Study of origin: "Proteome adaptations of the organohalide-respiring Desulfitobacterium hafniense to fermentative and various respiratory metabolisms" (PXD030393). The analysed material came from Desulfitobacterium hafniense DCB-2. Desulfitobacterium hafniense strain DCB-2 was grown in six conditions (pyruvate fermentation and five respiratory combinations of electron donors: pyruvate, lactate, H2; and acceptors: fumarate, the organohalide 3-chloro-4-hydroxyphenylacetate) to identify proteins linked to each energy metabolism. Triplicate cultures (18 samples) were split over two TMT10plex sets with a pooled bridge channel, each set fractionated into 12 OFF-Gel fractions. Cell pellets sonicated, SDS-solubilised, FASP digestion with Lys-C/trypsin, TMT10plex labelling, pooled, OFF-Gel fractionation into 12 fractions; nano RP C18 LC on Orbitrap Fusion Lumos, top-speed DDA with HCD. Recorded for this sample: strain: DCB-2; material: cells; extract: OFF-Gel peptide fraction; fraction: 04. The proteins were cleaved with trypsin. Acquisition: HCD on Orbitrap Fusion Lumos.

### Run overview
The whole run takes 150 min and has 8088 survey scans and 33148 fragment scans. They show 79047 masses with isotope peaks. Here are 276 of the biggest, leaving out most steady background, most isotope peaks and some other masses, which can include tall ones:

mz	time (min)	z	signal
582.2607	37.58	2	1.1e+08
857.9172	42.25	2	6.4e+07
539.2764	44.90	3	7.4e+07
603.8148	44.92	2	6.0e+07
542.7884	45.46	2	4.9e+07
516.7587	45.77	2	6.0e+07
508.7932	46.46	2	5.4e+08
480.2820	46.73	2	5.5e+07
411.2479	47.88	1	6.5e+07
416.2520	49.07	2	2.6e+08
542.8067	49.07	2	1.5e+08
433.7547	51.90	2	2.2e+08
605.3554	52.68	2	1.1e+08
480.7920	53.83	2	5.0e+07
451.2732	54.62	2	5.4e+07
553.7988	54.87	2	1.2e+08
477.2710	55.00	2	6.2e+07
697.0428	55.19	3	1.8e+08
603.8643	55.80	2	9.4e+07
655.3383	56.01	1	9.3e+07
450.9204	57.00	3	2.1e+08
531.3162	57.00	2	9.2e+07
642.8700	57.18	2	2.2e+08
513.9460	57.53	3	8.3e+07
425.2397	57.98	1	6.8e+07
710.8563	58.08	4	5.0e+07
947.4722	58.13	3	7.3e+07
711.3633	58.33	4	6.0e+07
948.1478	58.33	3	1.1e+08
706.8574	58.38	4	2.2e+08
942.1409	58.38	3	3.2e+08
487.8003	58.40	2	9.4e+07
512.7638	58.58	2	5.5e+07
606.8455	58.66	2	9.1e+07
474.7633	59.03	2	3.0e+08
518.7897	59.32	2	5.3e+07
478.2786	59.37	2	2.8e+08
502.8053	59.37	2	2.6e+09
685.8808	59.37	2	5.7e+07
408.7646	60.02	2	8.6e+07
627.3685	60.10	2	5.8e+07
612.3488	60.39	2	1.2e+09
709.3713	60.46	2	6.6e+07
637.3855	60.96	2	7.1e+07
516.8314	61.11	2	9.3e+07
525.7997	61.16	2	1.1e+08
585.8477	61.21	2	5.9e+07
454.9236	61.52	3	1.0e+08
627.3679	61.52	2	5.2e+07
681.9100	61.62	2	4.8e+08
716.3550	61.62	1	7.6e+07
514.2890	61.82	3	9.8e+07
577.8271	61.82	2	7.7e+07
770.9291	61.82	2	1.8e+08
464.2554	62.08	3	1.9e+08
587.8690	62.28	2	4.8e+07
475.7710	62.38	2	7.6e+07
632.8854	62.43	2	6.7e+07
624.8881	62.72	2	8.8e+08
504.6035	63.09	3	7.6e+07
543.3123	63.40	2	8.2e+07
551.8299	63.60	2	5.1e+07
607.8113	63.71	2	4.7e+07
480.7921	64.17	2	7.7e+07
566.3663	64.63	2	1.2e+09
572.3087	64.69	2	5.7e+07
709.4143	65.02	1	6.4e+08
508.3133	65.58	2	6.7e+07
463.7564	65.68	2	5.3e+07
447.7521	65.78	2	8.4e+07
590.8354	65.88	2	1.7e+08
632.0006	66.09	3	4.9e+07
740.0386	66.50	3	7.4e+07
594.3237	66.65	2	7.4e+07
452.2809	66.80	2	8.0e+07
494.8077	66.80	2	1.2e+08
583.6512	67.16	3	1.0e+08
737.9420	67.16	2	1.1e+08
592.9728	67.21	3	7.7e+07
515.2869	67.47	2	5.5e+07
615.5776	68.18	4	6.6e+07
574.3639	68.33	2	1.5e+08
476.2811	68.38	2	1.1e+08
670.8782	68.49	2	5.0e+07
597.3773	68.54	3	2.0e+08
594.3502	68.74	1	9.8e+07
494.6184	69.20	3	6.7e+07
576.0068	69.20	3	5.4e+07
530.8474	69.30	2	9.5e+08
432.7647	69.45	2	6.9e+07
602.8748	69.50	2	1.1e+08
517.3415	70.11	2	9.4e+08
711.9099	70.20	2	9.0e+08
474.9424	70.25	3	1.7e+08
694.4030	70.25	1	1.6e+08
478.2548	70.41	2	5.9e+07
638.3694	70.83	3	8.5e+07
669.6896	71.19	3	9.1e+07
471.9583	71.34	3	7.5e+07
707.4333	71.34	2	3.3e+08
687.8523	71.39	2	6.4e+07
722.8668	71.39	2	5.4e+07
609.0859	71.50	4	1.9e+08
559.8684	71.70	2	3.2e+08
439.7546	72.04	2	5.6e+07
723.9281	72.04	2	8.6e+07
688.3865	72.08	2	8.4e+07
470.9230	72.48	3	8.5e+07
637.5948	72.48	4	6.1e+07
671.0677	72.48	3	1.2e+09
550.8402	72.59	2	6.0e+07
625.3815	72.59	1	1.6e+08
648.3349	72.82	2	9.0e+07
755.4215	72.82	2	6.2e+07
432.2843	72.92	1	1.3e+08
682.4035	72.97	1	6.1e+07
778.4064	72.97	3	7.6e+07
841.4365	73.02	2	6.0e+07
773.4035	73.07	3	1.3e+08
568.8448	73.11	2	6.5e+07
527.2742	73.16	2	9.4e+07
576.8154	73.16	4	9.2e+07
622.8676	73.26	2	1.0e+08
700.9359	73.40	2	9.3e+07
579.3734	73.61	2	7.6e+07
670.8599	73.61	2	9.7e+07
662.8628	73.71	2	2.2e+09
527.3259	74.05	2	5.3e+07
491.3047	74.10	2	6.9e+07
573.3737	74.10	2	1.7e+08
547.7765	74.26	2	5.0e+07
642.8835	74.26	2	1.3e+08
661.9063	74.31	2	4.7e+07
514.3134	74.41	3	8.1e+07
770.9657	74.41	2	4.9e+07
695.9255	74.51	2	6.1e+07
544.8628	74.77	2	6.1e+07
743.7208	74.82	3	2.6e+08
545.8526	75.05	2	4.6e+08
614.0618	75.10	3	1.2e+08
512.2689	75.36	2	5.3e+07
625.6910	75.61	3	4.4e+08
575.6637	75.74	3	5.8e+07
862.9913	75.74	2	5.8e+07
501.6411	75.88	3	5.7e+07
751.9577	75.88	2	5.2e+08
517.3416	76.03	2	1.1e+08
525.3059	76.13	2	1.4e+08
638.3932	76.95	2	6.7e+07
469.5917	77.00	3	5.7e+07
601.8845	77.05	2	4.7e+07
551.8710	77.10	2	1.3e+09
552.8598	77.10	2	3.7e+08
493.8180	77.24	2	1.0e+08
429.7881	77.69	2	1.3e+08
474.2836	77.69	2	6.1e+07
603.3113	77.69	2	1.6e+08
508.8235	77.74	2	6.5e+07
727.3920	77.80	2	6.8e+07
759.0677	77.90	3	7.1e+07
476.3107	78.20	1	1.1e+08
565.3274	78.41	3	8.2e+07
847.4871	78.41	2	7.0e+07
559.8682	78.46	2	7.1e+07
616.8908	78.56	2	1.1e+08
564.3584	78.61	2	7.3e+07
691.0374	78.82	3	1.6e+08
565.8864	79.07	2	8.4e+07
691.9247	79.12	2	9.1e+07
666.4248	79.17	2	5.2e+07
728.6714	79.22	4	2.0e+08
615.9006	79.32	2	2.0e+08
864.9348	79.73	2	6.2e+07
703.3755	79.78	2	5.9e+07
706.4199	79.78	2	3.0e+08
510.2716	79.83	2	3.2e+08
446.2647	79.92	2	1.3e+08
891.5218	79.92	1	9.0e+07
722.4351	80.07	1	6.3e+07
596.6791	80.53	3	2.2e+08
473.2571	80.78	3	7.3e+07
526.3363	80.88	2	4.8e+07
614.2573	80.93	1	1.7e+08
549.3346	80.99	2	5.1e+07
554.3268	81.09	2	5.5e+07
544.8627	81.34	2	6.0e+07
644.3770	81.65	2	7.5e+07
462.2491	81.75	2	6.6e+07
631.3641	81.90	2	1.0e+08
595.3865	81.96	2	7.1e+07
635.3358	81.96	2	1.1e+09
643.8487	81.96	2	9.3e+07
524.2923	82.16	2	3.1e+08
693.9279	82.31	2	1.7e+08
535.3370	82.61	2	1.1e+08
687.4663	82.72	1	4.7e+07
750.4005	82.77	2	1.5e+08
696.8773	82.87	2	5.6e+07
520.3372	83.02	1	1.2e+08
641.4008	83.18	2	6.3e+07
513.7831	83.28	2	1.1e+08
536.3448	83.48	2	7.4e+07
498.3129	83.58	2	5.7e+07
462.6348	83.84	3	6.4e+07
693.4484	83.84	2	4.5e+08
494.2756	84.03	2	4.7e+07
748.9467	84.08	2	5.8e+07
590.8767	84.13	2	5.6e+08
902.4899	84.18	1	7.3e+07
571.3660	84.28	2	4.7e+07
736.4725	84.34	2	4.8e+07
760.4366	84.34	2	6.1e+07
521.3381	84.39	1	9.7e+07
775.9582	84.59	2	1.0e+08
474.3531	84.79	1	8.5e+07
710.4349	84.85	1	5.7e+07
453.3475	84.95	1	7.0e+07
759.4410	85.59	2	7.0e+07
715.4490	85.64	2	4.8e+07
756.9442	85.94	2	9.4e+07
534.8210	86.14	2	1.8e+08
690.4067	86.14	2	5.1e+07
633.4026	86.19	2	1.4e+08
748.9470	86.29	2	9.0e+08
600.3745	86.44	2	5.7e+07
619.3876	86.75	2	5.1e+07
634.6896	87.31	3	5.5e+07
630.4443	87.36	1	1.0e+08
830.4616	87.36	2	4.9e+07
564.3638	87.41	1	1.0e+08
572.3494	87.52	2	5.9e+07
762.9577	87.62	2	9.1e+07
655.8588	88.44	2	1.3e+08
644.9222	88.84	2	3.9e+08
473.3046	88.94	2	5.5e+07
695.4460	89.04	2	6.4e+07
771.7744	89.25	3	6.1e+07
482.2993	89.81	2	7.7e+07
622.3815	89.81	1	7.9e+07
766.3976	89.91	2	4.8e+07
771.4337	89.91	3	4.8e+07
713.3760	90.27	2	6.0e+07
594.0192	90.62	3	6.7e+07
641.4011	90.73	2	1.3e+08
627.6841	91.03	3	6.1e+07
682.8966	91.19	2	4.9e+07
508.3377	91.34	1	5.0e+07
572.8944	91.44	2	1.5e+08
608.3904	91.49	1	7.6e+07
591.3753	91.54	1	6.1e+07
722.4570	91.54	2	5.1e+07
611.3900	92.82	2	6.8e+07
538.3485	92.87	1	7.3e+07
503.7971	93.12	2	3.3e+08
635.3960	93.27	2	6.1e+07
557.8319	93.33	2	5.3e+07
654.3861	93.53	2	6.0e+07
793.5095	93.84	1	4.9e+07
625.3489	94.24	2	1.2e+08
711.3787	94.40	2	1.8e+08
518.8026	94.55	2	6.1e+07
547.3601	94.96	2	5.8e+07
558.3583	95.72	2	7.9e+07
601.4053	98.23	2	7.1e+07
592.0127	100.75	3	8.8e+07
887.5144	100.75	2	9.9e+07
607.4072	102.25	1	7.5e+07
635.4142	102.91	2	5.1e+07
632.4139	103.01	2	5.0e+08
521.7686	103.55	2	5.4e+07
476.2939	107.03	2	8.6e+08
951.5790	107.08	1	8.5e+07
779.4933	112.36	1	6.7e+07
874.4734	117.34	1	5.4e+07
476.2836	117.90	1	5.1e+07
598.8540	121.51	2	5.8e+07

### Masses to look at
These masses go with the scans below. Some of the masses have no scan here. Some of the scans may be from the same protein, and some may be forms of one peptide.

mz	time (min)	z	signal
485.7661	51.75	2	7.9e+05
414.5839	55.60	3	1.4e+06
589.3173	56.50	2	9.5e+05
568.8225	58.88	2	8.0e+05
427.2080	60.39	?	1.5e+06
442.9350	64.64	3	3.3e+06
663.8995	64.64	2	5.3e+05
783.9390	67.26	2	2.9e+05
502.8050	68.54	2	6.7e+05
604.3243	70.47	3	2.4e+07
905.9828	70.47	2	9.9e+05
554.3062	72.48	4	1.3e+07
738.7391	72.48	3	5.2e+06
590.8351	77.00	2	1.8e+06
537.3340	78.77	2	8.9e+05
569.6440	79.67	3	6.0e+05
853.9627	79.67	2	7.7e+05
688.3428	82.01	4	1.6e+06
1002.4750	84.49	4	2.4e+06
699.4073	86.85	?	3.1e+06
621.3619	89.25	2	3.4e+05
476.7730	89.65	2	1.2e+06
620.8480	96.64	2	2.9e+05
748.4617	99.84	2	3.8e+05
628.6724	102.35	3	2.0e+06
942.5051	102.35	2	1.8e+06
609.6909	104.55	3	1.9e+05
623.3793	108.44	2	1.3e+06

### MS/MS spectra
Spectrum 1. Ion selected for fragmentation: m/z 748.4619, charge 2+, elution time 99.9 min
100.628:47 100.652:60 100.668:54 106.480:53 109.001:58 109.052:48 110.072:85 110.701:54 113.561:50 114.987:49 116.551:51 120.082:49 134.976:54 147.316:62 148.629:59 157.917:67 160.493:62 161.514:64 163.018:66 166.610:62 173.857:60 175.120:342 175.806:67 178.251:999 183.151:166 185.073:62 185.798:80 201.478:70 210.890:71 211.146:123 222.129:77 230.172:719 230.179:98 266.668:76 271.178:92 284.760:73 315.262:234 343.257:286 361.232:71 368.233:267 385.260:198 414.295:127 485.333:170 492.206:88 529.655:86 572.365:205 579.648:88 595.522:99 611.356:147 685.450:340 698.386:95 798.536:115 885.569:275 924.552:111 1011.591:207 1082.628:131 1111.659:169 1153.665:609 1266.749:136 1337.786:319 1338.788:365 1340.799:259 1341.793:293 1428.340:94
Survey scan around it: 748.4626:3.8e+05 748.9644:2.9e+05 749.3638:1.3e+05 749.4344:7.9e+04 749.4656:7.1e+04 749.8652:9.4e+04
Peptide call: (+229.16)-IAASLLSPEPIR (confident, 99%)
From: UDP-N-acetylglucosamine 1-carboxyvinyltransferase (murA, B8FZ31)
Labelled peaks: y1 175.120; y3 385.260; y5 611.356; y6 698.386; y8 924.552; y9 1011.591; y10 1082.628; y11 1153.665; b1 343.257; b2 414.295; b3 485.333; b4 572.365; b5 685.450; b6 798.536; b7 885.569; b9 1111.659; y2-NH3 271.178; y3-NH3 368.233; a1 315.262; internal-PI-CO 183.151; internal-PI 211.146; whole tag 230.172

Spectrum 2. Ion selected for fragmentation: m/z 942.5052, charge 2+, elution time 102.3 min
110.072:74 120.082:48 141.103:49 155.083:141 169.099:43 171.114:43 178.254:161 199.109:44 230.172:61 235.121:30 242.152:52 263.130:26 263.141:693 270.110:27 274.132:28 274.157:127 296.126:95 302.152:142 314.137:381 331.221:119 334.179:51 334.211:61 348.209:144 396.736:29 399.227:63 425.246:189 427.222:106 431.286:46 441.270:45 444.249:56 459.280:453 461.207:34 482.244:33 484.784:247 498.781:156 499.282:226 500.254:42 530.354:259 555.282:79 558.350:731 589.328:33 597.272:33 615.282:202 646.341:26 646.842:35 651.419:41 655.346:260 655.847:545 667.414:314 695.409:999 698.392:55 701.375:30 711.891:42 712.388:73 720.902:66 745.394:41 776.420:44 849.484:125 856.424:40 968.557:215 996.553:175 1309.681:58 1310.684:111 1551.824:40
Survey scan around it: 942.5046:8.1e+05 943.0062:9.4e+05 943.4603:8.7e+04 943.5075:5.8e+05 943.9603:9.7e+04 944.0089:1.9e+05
Peptide call: (+229.16)-TQVHPGFPTDLQAPF (confident, 99%)
From: UDP-N-acetylglucosamine 1-carboxyvinyltransferase (murA, B8FZ31)
Labelled peaks: y2 263.141; y3 334.179; b1 331.221; b2 459.280; b3 558.350; b4 695.409; b6 849.484; b7 996.553; b7²⁺ 498.781; b10 1309.681; b10²⁺ 655.346; b11²⁺ 711.891; b2-H2O 441.270; b10-H2O²⁺ 646.341; a2 431.286; a3 530.354; a4 667.414; a7 968.557; internal-AP-CO 141.103; internal-PG 155.083; internal-AP 169.099; internal-PT-CO 171.114; internal-PT 199.109; internal-HP 235.121; internal-LQ 242.152; internal-PTD-H2O 296.126; internal-PGF 302.152; internal-PTD 314.137; internal-PTDL 427.222; internal-FPTD 461.207; internal-PGFPT 500.254; internal-PTDLQ 555.282; internal-PGFPTD 615.282; imm. H 110.072; imm. F 120.082; whole tag 230.172; b10-H2O²⁺ isotope 646.842

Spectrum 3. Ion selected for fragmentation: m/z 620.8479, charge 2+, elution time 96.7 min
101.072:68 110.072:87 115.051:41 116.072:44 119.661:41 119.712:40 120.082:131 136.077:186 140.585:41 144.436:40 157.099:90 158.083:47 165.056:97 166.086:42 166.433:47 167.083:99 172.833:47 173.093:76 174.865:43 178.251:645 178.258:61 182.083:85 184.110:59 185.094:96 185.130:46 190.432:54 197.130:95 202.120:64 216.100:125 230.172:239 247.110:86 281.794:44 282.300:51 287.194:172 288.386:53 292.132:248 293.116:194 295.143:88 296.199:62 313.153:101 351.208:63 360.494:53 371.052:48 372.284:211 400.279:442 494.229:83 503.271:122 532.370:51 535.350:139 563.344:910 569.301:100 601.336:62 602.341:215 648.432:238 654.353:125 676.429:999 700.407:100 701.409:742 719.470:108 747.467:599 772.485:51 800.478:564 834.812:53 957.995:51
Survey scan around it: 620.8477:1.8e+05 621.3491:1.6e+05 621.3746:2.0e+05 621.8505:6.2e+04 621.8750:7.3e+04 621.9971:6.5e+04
Peptide call: (+229.16)-GIYLAPSQY (confident, 99%)
From: Glutamate-1-semialdehyde 2,1-aminomutase (hemL, B8G2L6)
Labelled peaks: y1 182.083; y4 494.229; b1 287.194; b2 400.279; b3 563.344; b4 676.429; b5 747.467; y2-H2O 292.132; y2-NH3 293.116; a2 372.284; a3 535.350; a4 648.432; a5 719.470; internal-PSQ-H2O 295.143; internal-PSQ 313.153; imm. Q 101.072; imm. Y 136.077; whole tag 230.172

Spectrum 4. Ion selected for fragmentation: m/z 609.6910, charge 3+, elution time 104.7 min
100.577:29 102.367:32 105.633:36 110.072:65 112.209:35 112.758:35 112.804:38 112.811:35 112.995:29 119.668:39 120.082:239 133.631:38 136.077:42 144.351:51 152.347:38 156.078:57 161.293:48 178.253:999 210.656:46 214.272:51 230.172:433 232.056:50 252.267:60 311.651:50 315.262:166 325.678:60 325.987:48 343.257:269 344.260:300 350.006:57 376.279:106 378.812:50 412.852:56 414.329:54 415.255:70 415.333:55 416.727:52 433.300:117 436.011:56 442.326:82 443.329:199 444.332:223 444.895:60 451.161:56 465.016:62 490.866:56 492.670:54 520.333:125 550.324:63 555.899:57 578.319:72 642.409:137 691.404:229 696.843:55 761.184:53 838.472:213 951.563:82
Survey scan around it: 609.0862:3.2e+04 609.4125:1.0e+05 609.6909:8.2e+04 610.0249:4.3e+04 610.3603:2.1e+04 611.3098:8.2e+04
Peptide call: (+229.16)-QGYIFLLDQSGK(+229.16) (confident, 99%)
From: Methyl-accepting chemotaxis sensory transducer with Cache sensor (Dhaf_1328, B8G266)
Labelled peaks: y1 376.279; y2 433.300; y3 520.333; b2 415.255; b3 578.319; b4 691.404; b5 838.472; b6 951.563; a3 550.324; imm. F 120.082; imm. Y 136.077; whole tag 230.172

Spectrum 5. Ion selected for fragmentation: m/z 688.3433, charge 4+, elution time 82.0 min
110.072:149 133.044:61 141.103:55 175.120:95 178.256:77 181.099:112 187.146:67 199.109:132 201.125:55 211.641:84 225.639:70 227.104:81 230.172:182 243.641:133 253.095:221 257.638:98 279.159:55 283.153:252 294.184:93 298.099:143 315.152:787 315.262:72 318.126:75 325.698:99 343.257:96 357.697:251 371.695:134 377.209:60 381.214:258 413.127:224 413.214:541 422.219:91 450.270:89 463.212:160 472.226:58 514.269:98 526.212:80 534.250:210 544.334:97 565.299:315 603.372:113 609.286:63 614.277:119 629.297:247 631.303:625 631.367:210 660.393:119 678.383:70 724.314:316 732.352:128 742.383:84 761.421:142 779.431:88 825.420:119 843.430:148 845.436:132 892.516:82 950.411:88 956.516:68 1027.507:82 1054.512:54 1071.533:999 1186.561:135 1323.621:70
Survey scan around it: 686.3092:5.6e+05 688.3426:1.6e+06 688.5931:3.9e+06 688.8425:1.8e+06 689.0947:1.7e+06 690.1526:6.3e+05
Peptide call: (+229.16)-M(+15.99)HDITIPTLC(+57.02)HDPELTPAGAC(+57.02)R (confident, 99%)
From: 4Fe-4S ferredoxin, iron-sulphur binding, conserved site (Dhaf_3777, B8FRN3)
Labelled peaks: y1 175.120; y4 463.212; y5 534.250; y6 631.303; y7 732.352; y8 845.436; y10 1071.533; y11 1186.561; y12 1323.621; b1 377.209; b2 514.269; b2²⁺ 257.638; b3 629.297; b3²⁺ 315.152; b4 742.383; b4²⁺ 371.695; b5 843.430; b5²⁺ 422.219; b6 956.516; y2-NH3 318.126; y6-NH3 614.277; y10-NH3 1054.512; b2-CH4SO 450.270; b3-CH4SO 565.299; b4-CH4SO 678.383; b5-CH4SO 779.431; b5-H2O 825.420; b5-H2O²⁺ 413.214; b6-CH4SO 892.516; internal-PT-H2O 181.099; internal-PT 199.109; internal-PE 227.104; internal-HD 253.095; internal-C(+57.02)H 298.099; internal-C(+57.02)HD 413.127; internal-PTLC(+57.02) 472.226; internal-LC(+57.02)HD 526.212; internal-PTLC(+57.02)H 609.286; internal-PTLC(+57.02)HD 724.314; imm. H 110.072; imm. C(cam) 133.044; whole tag 230.172

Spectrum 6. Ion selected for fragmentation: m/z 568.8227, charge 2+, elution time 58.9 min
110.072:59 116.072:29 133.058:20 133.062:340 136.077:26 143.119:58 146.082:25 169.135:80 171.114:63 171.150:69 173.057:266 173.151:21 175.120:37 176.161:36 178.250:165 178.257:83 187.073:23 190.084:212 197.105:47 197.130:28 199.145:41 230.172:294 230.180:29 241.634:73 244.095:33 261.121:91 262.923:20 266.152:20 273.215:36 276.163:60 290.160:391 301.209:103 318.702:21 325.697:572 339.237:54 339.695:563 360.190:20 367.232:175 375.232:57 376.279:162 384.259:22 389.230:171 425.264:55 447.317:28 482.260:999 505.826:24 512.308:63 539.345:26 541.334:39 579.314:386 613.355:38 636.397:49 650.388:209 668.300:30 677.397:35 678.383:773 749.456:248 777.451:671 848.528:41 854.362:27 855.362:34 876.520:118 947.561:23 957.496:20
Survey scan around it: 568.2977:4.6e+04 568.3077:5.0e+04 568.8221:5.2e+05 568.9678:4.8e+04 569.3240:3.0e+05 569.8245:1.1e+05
Peptide call: (+229.16)-HDPVVVAGN (confident, 99%)
From: Glutamate mutase, MutL (Dhaf_4402, B8FVK5)
Labelled peaks: y1 133.062; y2 190.084; y3 261.121; y4 360.190; b1 367.232; b2 482.260; b3 579.314; b4 678.383; b4²⁺ 339.695; b5 777.451; b5²⁺ 389.230; b6 876.520; b7 947.561; y2-NH3 173.057; y3-NH3 244.095; a1 339.237; a4 650.388; a5 749.456; a6 848.528; internal-VA-CO 143.119; internal-PV-CO 169.135; internal-VA 171.114; internal-VV-CO 171.150; internal-PV 197.130; internal-VV 199.145; imm. H 110.072; whole tag 230.172

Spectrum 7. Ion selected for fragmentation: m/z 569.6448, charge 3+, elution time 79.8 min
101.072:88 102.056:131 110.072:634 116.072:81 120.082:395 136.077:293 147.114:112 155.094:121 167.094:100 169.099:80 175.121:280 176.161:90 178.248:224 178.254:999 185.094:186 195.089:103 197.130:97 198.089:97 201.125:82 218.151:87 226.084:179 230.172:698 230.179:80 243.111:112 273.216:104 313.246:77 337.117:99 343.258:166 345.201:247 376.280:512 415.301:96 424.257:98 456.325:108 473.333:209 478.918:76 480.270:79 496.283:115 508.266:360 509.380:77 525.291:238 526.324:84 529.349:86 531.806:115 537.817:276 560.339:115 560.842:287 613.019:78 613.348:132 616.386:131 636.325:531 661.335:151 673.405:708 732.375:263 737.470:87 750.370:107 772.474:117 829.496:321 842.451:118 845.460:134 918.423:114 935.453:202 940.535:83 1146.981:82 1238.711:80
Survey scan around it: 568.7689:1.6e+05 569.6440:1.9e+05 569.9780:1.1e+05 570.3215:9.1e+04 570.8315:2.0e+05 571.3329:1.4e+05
Peptide call: (+229.16)-DYQNQGVGSALLGR (confident, 99%)
From: GCN5-related N-acetyltransferase (Dhaf_1377, B8G2B5)
Labelled peaks: y1 175.121; y5 529.349; y6 616.386; y7 673.405; y8 772.474; y9 829.496; b1 345.201; b2 508.266; b3 636.325; b4 750.370; b6 935.453; y10-NH3 940.535; b6-NH3 918.423; a2 480.270; imm. Q 101.072; imm. Y 136.077; whole tag 230.172

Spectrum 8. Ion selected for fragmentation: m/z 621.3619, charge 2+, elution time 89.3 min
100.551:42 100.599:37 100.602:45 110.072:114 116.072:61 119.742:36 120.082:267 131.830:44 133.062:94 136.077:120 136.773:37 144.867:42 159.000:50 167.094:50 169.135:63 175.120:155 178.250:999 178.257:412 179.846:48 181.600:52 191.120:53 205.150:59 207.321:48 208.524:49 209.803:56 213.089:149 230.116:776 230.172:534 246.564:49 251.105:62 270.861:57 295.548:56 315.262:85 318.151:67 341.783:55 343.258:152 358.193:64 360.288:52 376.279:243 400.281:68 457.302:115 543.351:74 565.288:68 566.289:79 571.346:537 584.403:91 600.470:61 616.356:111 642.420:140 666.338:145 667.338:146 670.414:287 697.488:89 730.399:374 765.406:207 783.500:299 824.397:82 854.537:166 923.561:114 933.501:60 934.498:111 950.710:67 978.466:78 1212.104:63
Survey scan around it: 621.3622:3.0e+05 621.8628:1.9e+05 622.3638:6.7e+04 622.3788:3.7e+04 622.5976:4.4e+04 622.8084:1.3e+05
Peptide call: (+229.16)-INNVLASAPN (confident, 99%)
From: OmpA/MotB domain protein (Dhaf_4200, B8FTW5)
Labelled peaks: y1 133.062; y2 230.116; b1 343.258; b2 457.302; b3 571.346; b4 670.414; b5 783.500; b6 854.537; y2-NH3 213.089; b7-H2O 923.561; a1 315.262; a3 543.351; a4 642.420; whole tag 230.172

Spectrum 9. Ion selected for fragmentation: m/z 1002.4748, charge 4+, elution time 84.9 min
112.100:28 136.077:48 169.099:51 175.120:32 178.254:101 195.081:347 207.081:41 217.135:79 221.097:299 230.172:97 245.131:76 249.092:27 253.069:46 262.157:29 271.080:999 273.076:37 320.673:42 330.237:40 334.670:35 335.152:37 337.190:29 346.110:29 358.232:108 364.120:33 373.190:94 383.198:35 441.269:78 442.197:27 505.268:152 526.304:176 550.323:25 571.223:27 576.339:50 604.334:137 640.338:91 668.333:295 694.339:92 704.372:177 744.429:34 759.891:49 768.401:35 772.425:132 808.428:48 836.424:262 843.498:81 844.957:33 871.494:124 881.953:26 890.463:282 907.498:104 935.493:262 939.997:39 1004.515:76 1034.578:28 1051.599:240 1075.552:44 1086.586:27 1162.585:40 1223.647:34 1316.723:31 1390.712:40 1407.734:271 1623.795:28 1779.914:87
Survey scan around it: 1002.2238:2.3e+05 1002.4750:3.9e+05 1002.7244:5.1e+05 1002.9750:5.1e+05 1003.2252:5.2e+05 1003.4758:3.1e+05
Peptide call: unknown

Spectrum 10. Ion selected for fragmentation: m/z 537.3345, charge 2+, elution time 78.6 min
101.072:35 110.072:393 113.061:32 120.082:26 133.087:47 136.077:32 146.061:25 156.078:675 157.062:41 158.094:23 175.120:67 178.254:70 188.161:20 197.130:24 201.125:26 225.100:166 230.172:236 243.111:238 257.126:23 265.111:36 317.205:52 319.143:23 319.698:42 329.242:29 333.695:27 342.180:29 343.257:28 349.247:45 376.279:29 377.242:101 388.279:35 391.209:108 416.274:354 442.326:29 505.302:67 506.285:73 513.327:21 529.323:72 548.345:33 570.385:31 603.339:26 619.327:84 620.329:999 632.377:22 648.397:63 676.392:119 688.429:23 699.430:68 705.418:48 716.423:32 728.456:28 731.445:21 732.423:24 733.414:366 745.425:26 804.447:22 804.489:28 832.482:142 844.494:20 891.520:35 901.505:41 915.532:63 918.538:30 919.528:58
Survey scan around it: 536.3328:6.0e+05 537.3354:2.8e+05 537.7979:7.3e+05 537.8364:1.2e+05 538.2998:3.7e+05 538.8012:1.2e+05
Peptide call: (+229.16)-VLQELSR (fairly confident, 90%)
From: UDP-N-acetylglucosamine 2-epimerase (non-hydrolyzing) (Dhaf_4822, B8FZ65)
Labelled peaks: y1 175.120; y6 745.425; b1 329.242; b2 442.326; b3 570.385; b4 699.430; y1-NH3 158.094; imm. Q 101.072; whole tag 230.172

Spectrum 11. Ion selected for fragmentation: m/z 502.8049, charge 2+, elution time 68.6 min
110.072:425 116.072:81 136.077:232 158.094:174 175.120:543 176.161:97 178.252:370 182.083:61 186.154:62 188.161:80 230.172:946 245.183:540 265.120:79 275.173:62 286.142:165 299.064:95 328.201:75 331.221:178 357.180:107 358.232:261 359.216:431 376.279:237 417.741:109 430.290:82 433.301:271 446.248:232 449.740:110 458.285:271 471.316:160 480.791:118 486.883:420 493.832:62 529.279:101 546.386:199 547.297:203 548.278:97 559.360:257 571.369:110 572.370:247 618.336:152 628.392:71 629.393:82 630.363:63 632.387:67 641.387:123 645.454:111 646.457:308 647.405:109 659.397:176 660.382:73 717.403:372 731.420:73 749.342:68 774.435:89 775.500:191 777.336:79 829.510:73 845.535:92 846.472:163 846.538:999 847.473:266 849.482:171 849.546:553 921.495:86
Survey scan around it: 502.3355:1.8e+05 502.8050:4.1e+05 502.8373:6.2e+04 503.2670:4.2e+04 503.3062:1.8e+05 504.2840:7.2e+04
Peptide call: (+229.16)-TDTLGLR (confident, 98%)
From: Transcriptional regulator, CdaR (Dhaf_2339, B8FTD6)
Labelled peaks: y1 175.120; y5 559.360; b1 331.221; b2 446.248; b3 547.297; b4 660.382; b5 717.403; y1-NH3 158.094; y3-NH3 328.201; a4 632.387; whole tag 230.172

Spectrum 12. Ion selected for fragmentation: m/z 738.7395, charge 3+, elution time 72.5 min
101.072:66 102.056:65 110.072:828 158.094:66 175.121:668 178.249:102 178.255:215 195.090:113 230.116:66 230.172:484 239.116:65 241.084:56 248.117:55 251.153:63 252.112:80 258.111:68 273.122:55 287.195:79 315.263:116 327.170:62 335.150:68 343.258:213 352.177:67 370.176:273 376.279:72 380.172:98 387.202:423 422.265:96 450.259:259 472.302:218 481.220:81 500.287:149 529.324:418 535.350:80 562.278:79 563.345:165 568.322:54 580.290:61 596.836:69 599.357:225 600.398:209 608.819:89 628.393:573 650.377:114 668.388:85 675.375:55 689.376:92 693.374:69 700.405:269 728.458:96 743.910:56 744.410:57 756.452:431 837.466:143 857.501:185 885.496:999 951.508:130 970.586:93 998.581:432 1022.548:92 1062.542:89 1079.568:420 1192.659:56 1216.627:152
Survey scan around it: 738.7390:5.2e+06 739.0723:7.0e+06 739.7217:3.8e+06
Peptide call: (+229.16)-IEGVQELHGANHTVIPDR (confident, 99%)
From: UDP-N-acetylglucosamine 1-carboxyvinyltransferase (murA, B8FZ31)
Labelled peaks: y1 175.121; y3 387.202; y4 500.287; y5 599.357; y6 700.405; y7 837.466; y8 951.508; y9 1022.548; y10 1079.568; y11 1216.627; y11²⁺ 608.819; b1 343.258; b2 472.302; b3 529.324; b4 628.393; b5 756.452; b6 885.496; b7 998.581; b8²⁺ 568.322; b9 1192.659; b9²⁺ 596.836; b11²⁺ 689.376; y1-NH3 158.094; y2-NH3 273.122; y3-NH3 370.176; y10-NH3 1062.542; a1 315.263; a4 600.398; a5 728.458; a6 857.501; a7 970.586; internal-HG 195.090; internal-QE-CO 230.116; internal-HT 239.116; internal-LH 251.153; internal-NH 252.112; internal-QE 258.111; internal-HGAN 380.172; imm. Q 101.072; imm. E 102.056; imm. H 110.072; whole tag 230.172

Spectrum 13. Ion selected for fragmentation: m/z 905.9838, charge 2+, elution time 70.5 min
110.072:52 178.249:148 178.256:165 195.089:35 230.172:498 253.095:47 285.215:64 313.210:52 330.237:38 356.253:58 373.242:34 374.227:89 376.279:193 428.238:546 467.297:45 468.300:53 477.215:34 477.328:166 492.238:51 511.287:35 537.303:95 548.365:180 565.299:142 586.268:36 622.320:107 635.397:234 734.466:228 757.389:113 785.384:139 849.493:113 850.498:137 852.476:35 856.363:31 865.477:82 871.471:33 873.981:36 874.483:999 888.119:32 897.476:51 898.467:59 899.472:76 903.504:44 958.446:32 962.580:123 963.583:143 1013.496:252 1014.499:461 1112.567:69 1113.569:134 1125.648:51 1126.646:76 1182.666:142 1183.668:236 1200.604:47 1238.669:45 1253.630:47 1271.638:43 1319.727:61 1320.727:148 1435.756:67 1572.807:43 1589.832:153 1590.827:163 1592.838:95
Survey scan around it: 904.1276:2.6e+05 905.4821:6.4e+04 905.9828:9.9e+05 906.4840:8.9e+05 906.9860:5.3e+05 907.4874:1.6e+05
Peptide call: (+229.16)-M(+15.99)DHGYLDVSATK(+229.16) (confident, 99%)
From: UDP-N-acetylglucosamine 1-carboxyvinyltransferase (murA, B8FZ31)
Labelled peaks: y1 376.279; y2 477.328; y3 548.365; y4 635.397; y5 734.466; y6 849.493; y7 962.580; y8 1125.648; y9 1182.666; y10 1319.727; b2 492.238; b2-CH4SO 428.238; b3-CH4SO 565.299; b4-CH4SO 622.320; b5-CH4SO 785.384; b6-CH4SO 898.467; b7-CH4SO 1013.496; b8-CH4SO 1112.567; precursor-CH4SO²⁺ 873.981; precursor-NH3²⁺ 897.476; imm. H 110.072; whole tag 230.172; y7 isotope 963.583

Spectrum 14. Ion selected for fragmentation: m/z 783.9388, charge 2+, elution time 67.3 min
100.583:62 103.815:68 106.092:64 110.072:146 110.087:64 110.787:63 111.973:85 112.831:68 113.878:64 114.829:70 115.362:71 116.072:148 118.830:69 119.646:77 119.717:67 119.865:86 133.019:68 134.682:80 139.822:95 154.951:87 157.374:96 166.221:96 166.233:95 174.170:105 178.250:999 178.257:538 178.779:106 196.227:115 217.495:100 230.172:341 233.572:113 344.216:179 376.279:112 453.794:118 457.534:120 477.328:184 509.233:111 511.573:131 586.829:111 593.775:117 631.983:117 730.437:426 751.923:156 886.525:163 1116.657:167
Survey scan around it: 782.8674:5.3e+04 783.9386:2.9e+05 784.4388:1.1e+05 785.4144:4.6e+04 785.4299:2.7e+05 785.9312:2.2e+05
Peptide call: no peptide assigned

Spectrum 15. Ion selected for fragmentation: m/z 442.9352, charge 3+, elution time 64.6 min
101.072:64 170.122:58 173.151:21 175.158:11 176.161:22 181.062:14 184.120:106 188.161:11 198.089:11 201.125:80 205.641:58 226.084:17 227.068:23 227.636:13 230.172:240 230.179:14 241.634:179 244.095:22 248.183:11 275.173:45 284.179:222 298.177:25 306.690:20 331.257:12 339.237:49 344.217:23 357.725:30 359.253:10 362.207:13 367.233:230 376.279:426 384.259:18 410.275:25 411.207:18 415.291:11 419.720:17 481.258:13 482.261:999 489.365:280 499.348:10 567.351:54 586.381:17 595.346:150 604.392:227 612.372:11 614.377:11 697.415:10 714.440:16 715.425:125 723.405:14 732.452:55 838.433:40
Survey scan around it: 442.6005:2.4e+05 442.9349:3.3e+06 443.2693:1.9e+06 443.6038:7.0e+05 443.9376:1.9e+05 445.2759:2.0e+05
Peptide call: (+229.16)-HDIQDLK(+229.16) (fairly confident, 90%); else (+229.16)-HDLQDLK(+229.16) (doubtful, 10%)
These differ only by I and L, which have the same mass.
From: Transcriptional regulator, CdaR (Dhaf_2339, B8FTD6)
Labelled peaks, taking the likeliest candidate: y1 376.279; y2 489.365; y3 604.392; y4 732.452; b1 367.233; b1²⁺ 184.120; b2 482.261; b2²⁺ 241.634; b3 595.346; b3²⁺ 298.177; b4 723.405; b4²⁺ 362.207; b5 838.433; b5²⁺ 419.720; y1-NH3 359.253; y3-H2O 586.381; y4-H2O 714.440; y4-NH3 715.425; y4-H2O²⁺ 357.725; b5-NH3²⁺ 411.207; a1 339.237; a3 567.351; internal-QD 244.095; imm. Q 101.072; whole tag 230.172

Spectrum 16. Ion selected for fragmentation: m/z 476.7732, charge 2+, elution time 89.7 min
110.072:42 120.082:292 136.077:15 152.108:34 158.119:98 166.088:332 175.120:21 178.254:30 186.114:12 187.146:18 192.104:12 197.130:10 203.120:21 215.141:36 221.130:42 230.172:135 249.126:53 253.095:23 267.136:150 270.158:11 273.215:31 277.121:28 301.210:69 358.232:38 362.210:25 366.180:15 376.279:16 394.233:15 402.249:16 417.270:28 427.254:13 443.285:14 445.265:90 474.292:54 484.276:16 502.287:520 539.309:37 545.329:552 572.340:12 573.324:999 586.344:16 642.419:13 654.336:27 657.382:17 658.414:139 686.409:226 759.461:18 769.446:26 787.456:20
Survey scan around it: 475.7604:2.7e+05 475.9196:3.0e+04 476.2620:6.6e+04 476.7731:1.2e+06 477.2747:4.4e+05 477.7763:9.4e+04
Peptide call: (+229.16)-AGSGALTF (confident, 99%)
From: Glutamate-1-semialdehyde 2,1-aminomutase (hemL, B8G2L6)
Labelled peaks: y1 166.088; y2 267.136; b1 301.210; b2 358.232; b3 445.265; b4 502.287; b5 573.324; b6 686.409; b7 787.456; y2-H2O 249.126; y3-H2O 362.210; b3-H2O 427.254; b4-H2O 484.276; b7-H2O 769.446; a1 273.215; a3 417.270; a4 474.292; a5 545.329; a6 658.414; a7 759.461; internal-LT-CO 187.146; internal-LT-H2O 197.130; internal-LT 215.141; imm. F 120.082; whole tag 230.172

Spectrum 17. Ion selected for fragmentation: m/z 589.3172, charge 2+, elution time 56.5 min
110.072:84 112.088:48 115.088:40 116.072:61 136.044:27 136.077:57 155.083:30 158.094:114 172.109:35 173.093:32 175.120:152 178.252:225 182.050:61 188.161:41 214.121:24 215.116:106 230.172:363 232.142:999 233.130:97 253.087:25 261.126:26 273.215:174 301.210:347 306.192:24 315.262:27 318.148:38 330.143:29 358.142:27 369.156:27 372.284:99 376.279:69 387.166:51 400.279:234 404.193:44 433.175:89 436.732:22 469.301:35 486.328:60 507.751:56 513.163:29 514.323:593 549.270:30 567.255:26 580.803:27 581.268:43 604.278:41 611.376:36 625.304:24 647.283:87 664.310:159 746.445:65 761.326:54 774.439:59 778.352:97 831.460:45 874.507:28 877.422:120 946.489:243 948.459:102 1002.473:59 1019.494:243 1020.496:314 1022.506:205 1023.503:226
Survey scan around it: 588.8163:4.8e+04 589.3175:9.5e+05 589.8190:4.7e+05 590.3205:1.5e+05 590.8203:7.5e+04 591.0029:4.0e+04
Peptide call: (+229.16)-AVNPYGDGR (confident, 99%)
From: UDP-N-acetylglucosamine 2-epimerase (non-hydrolyzing) (Dhaf_4822, B8FZ65)
Labelled peaks: y1 175.120; y2 232.142; y4 404.193; y5 567.255; y6 664.310; y7 778.352; y8 877.422; b1 301.210; b2 400.279; b3 514.323; b4 611.376; b5 774.439; b6 831.460; b7 946.489; y1-NH3 158.094; y2-NH3 215.116; y3-NH3 330.143; y4-NH3 387.166; y6-NH3 647.283; y7-NH3 761.326; a1 273.215; a2 372.284; a3 486.328; a5 746.445; precursor-NH3²⁺ 580.803; internal-VN 214.121; internal-PY-CO 233.130; internal-PY 261.126; internal-PYG 318.148; internal-PYGD 433.175; imm. R-NH3 112.088; imm. Y 136.077; whole tag 230.172

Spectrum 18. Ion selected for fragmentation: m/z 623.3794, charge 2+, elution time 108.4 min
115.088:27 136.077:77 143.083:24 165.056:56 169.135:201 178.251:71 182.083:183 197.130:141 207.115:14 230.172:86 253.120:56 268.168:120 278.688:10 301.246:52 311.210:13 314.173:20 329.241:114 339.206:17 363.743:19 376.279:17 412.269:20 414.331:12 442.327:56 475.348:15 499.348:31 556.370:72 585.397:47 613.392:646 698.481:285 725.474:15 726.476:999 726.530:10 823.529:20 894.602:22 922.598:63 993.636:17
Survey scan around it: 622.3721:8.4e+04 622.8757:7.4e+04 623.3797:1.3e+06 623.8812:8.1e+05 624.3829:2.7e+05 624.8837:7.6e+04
Peptide call: (+229.16)-VIGGGLPVAAY (confident, 99%)
From: Glutamate-1-semialdehyde 2,1-aminomutase (hemL, B8G2L6)
Labelled peaks: y1 182.083; y2 253.120; b1 329.241; b2 442.327; b3 499.348; b4 556.370; b5 613.392; b6 726.476; b7 823.529; b8 922.598; b9 993.636; a1 301.246; a2 414.331; a5 585.397; a6 698.481; a8 894.602; internal-AA-CO 115.088; internal-AA 143.083; internal-PV-CO 169.135; internal-PV 197.130; internal-GLP 268.168; internal-PVAA 339.206; imm. Y 136.077; whole tag 230.172

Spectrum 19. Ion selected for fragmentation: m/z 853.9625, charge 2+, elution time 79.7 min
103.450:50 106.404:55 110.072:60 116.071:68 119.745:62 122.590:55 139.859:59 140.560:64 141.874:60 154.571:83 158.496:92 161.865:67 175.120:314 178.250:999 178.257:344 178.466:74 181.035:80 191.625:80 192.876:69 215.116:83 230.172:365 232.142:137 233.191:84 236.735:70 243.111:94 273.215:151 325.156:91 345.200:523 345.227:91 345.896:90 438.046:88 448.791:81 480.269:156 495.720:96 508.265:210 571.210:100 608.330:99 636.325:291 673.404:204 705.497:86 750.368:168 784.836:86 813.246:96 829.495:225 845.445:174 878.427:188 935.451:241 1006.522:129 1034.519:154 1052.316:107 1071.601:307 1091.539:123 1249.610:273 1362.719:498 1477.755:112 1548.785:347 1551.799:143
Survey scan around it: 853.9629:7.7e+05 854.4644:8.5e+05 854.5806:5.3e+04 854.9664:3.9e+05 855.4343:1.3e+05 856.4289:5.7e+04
Same neutral mass as scan 7, at another charge and at about the same time. Shared peaks include scan 7's b1, b2, b3, b4, b6, y1, y7 and y9.
Peptide call: (+229.16)-DYQNQGVGSALLGR (confident, 99%)
From: GCN5-related N-acetyltransferase (Dhaf_1377, B8G2B5)
Labelled peaks: y1 175.120; y2 232.142; y3 345.227; y7 673.404; y9 829.495; y11 1071.601; y13 1362.719; b1 345.200; b2 508.265; b3 636.325; b4 750.368; b5 878.427; b6 935.451; b7 1034.519; b8 1091.539; b10 1249.610; y2-NH3 215.116; a2 480.269; a3 608.330; a7 1006.522; precursor-NH3²⁺ 845.445; internal-QN 243.111; whole tag 230.172

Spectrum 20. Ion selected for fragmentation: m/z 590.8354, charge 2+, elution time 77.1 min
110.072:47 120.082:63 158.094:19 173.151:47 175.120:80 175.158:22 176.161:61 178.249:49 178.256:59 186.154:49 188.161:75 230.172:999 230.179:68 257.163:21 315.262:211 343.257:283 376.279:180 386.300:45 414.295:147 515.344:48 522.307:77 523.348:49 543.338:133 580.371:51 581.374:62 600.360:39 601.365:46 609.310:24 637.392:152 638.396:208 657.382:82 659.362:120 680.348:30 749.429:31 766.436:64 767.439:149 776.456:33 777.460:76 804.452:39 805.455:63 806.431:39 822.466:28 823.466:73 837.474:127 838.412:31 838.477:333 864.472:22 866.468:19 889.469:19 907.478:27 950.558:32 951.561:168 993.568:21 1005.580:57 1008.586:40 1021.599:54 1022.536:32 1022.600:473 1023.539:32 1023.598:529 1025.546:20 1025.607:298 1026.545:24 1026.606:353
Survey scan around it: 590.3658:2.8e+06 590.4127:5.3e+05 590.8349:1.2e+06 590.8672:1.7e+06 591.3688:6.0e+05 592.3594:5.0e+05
Peptide call: (+229.16)-IGSGDFTVR (fairly confident, 90%)
From: Methyl-accepting chemotaxis sensory transducer with Cache sensor (Dhaf_1328, B8G266)
Labelled peaks: y1 175.120; y4 522.307; y8 838.412; b1 343.257; b5 659.362; b6 806.431; b7 907.478; y1-NH3 158.094; y2-NH3 257.163; b7-H2O 889.469; a1 315.262; imm. F 120.082; whole tag 230.172

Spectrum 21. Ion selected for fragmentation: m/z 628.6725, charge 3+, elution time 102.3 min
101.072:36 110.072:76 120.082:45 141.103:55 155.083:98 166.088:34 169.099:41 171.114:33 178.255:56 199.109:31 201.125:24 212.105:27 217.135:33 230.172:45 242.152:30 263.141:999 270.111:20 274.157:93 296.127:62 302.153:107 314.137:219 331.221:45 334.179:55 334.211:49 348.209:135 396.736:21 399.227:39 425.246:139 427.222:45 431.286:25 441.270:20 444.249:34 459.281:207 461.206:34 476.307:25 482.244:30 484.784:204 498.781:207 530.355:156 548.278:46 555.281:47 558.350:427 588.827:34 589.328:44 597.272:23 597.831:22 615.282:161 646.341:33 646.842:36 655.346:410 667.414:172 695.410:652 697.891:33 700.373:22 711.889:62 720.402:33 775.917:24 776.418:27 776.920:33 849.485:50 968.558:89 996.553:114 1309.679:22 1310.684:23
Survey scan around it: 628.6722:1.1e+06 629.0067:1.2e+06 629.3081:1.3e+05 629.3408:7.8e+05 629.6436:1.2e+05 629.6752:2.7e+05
Same neutral mass as scan 2, at another charge and at about the same time. Recurring here: that scan's b6, b7, b7²⁺, b10, b10²⁺, b11²⁺, y2 and y3.
Peptide call: (+229.16)-TQVHPGFPTDLQAPF (confident, 99%)
From: UDP-N-acetylglucosamine 1-carboxyvinyltransferase (murA, B8FZ31)
Labelled peaks: y1 166.088; y2 263.141; y3 334.179; b1 331.221; b2 459.281; b3 558.350; b4 695.410; b4²⁺ 348.209; b5²⁺ 396.736; b6 849.485; b6²⁺ 425.246; b7 996.553; b7²⁺ 498.781; b9²⁺ 597.831; b10 1309.679; b10²⁺ 655.346; b11²⁺ 711.889; b12²⁺ 775.917; b2-H2O 441.270; b9-H2O²⁺ 588.827; b10-H2O²⁺ 646.341; a2 431.286; a3 530.355; a4 667.414; a7 968.558; internal-AP-CO 141.103; internal-PG 155.083; internal-AP 169.099; internal-PT-CO 171.114; internal-PT 199.109; internal-LQ 242.152; internal-PTD-H2O 296.127; internal-PGF 302.153; internal-PTD 314.137; internal-PTDL 427.222; internal-FPTD 461.206; internal-PTDLQ 555.281; internal-PGFPTD 615.282; imm. Q 101.072; imm. H 110.072; imm. F 120.082; whole tag 230.172; b9-H2O²⁺ isotope 589.328; b10-H2O²⁺ isotope 646.842; b12²⁺ isotope 776.418; b12²⁺ 2nd isotope 776.920; b10 isotope 1310.684

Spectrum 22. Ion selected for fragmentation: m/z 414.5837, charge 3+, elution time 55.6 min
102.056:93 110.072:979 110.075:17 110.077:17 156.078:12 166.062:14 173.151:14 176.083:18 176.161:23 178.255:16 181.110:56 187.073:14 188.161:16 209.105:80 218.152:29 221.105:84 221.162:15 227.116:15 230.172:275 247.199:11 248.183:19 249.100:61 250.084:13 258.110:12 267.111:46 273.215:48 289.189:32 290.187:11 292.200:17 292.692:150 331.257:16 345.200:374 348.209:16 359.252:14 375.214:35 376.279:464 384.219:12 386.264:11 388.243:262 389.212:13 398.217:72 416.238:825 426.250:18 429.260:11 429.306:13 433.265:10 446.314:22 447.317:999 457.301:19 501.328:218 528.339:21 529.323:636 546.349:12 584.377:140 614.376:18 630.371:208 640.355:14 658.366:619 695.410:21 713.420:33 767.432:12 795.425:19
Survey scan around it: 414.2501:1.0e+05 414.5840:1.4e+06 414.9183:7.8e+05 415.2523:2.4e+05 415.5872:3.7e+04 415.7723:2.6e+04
Peptide call: (+229.16)-DALEHAK(+229.16) (confident, 99%)
From: DUF3786 domain-containing protein (Dhaf_2562, B8FV80)
Labelled peaks: y1 376.279; y2 447.317; y3 584.377; y3²⁺ 292.692; y4 713.420; b1 345.200; b2 416.238; b3 529.323; b4 658.366; b5 795.425; b5²⁺ 398.217; y1-NH3 359.252; y2-H2O 429.306; y4-H2O 695.410; y4-H2O²⁺ 348.209; b4-H2O 640.355; b5-H2O²⁺ 389.212; a2 388.243; a3 501.328; a4 630.371; a5 767.432; internal-HA-CO 181.110; internal-HA 209.105; internal-EH-H2O 249.100; internal-EH 267.111; imm. E 102.056; imm. H 110.072; whole tag 230.172

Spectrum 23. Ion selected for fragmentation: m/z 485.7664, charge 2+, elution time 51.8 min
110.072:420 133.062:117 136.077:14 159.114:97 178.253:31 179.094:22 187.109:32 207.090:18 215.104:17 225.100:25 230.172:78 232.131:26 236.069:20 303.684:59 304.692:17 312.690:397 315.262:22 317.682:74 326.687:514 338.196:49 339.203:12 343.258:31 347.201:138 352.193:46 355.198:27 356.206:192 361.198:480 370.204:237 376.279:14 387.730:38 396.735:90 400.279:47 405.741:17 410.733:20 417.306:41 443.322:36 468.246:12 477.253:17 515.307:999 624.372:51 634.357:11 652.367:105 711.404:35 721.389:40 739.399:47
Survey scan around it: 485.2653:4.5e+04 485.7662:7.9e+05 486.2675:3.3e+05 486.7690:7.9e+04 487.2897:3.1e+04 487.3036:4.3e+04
Peptide call: (+229.16)-IGDHSVN (confident, 98%)
From: Na/Pi-cotransporter II-related protein (Dhaf_0173, B8FZF8)
Labelled peaks: y1 133.062; y2 232.131; b1 343.258; b2 400.279; b3 515.307; b4 652.367; b4²⁺ 326.687; b5 739.399; b5²⁺ 370.204; y2-NH3 215.104; b4-H2O 634.357; b4-H2O²⁺ 317.682; b5-H2O 721.389; b5-H2O²⁺ 361.198; b6-H2O²⁺ 410.733; a1 315.262; a4 624.372; a5 711.404; precursor-NH3²⁺ 477.253; internal-SV-CO 159.114; internal-SV 187.109; internal-HS-H2O 207.090; internal-HS 225.100; imm. H 110.072; whole tag 230.172

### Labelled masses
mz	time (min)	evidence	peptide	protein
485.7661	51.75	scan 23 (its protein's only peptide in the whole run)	(+229.16)-IGDHSVN	Na/Pi-cotransporter II-related protein (B8FZF8) (rests on one peptide)
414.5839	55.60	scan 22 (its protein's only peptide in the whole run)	(+229.16)-DALEHAK(+229.16)	DUF3786 domain-containing protein (B8FV80) (rests on one peptide)
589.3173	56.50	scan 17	(+229.16)-AVNPYGDGR	UDP-N-acetylglucosamine 2-epimerase (non-hydrolyzing) (B8FZ65)
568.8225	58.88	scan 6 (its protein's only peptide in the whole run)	(+229.16)-HDPVVVAGN	Glutamate mutase, MutL (B8FVK5) (rests on one peptide)
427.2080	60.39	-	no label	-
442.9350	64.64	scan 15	(+229.16)-HDIQDLK(+229.16)	Transcriptional regulator, CdaR (B8FTD6)
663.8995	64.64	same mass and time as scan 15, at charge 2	(+229.16)-HDIQDLK(+229.16)	Transcriptional regulator, CdaR (B8FTD6)
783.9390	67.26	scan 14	no label	-
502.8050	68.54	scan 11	(+229.16)-TDTLGLR	Transcriptional regulator, CdaR (B8FTD6)
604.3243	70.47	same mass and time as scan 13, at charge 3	(+229.16)-M(+15.99)DHGYLDVSATK(+229.16)	murA
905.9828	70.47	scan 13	(+229.16)-M(+15.99)DHGYLDVSATK(+229.16)	murA
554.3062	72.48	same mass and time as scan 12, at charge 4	(+229.16)-IEGVQELHGANHTVIPDR	murA
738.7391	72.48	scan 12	(+229.16)-IEGVQELHGANHTVIPDR	murA
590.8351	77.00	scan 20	(+229.16)-IGSGDFTVR	Methyl-accepting chemotaxis sensory transducer with Cache sensor (B8G266)
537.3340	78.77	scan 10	(+229.16)-VLQELSR	UDP-N-acetylglucosamine 2-epimerase (non-hydrolyzing) (B8FZ65)
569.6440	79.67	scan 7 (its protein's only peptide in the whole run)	(+229.16)-DYQNQGVGSALLGR	GCN5-related N-acetyltransferase (B8G2B5) (rests on one peptide)
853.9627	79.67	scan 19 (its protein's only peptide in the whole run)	(+229.16)-DYQNQGVGSALLGR	GCN5-related N-acetyltransferase (B8G2B5) (rests on one peptide)
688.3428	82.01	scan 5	(+229.16)-M(+15.99)HDITIPTLC(+57.02)HDPELTPAGAC(+57.02)R	4Fe-4S ferredoxin, iron-sulphur binding, conserved site (B8FRN3)
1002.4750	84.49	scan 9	no label	-
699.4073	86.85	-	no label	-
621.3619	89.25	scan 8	(+229.16)-INNVLASAPN	OmpA/MotB domain protein (B8FTW5)
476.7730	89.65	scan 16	(+229.16)-AGSGALTF	hemL
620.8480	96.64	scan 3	(+229.16)-GIYLAPSQY	hemL
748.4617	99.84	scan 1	(+229.16)-IAASLLSPEPIR	murA
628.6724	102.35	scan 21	(+229.16)-TQVHPGFPTDLQAPF	murA
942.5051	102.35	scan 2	(+229.16)-TQVHPGFPTDLQAPF	murA
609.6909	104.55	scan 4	(+229.16)-QGYIFLLDQSGK(+229.16)	Methyl-accepting chemotaxis sensory transducer with Cache sensor (B8G266)
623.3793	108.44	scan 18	(+229.16)-VIGGGLPVAAY	hemL

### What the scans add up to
- Scans 1, 2, 12, 13 and 21: 4 peptides of UDP-N-acetylglucosamine 1-carboxyvinyltransferase (murA, B8FZ31). These scans cover residues 29-40, 139-150, 215-232 and 295-309 of its 416 residues.
- Scans 3, 16 and 18: 3 peptides of Glutamate-1-semialdehyde 2,1-aminomutase (hemL, B8G2L6). These scans cover residues 157-164, 270-280 and 393-401 of its 430 residues.
- Scans 4 and 20: 2 peptides of Methyl-accepting chemotaxis sensory transducer with Cache sensor (Dhaf_1328, B8G266). These scans cover residues 197-208 and 317-325 of its 658 residues.
- Scans 10 and 17: 2 peptides of UDP-N-acetylglucosamine 2-epimerase (non-hydrolyzing) (Dhaf_4822, B8FZ65). These scans cover residues 331-337 and 351-359 of its 374 residues.
- Scans 11 and 15: 2 peptides of Transcriptional regulator, CdaR (Dhaf_2339, B8FTD6). These scans cover residues 80-86 and 315-321 of its 409 residues.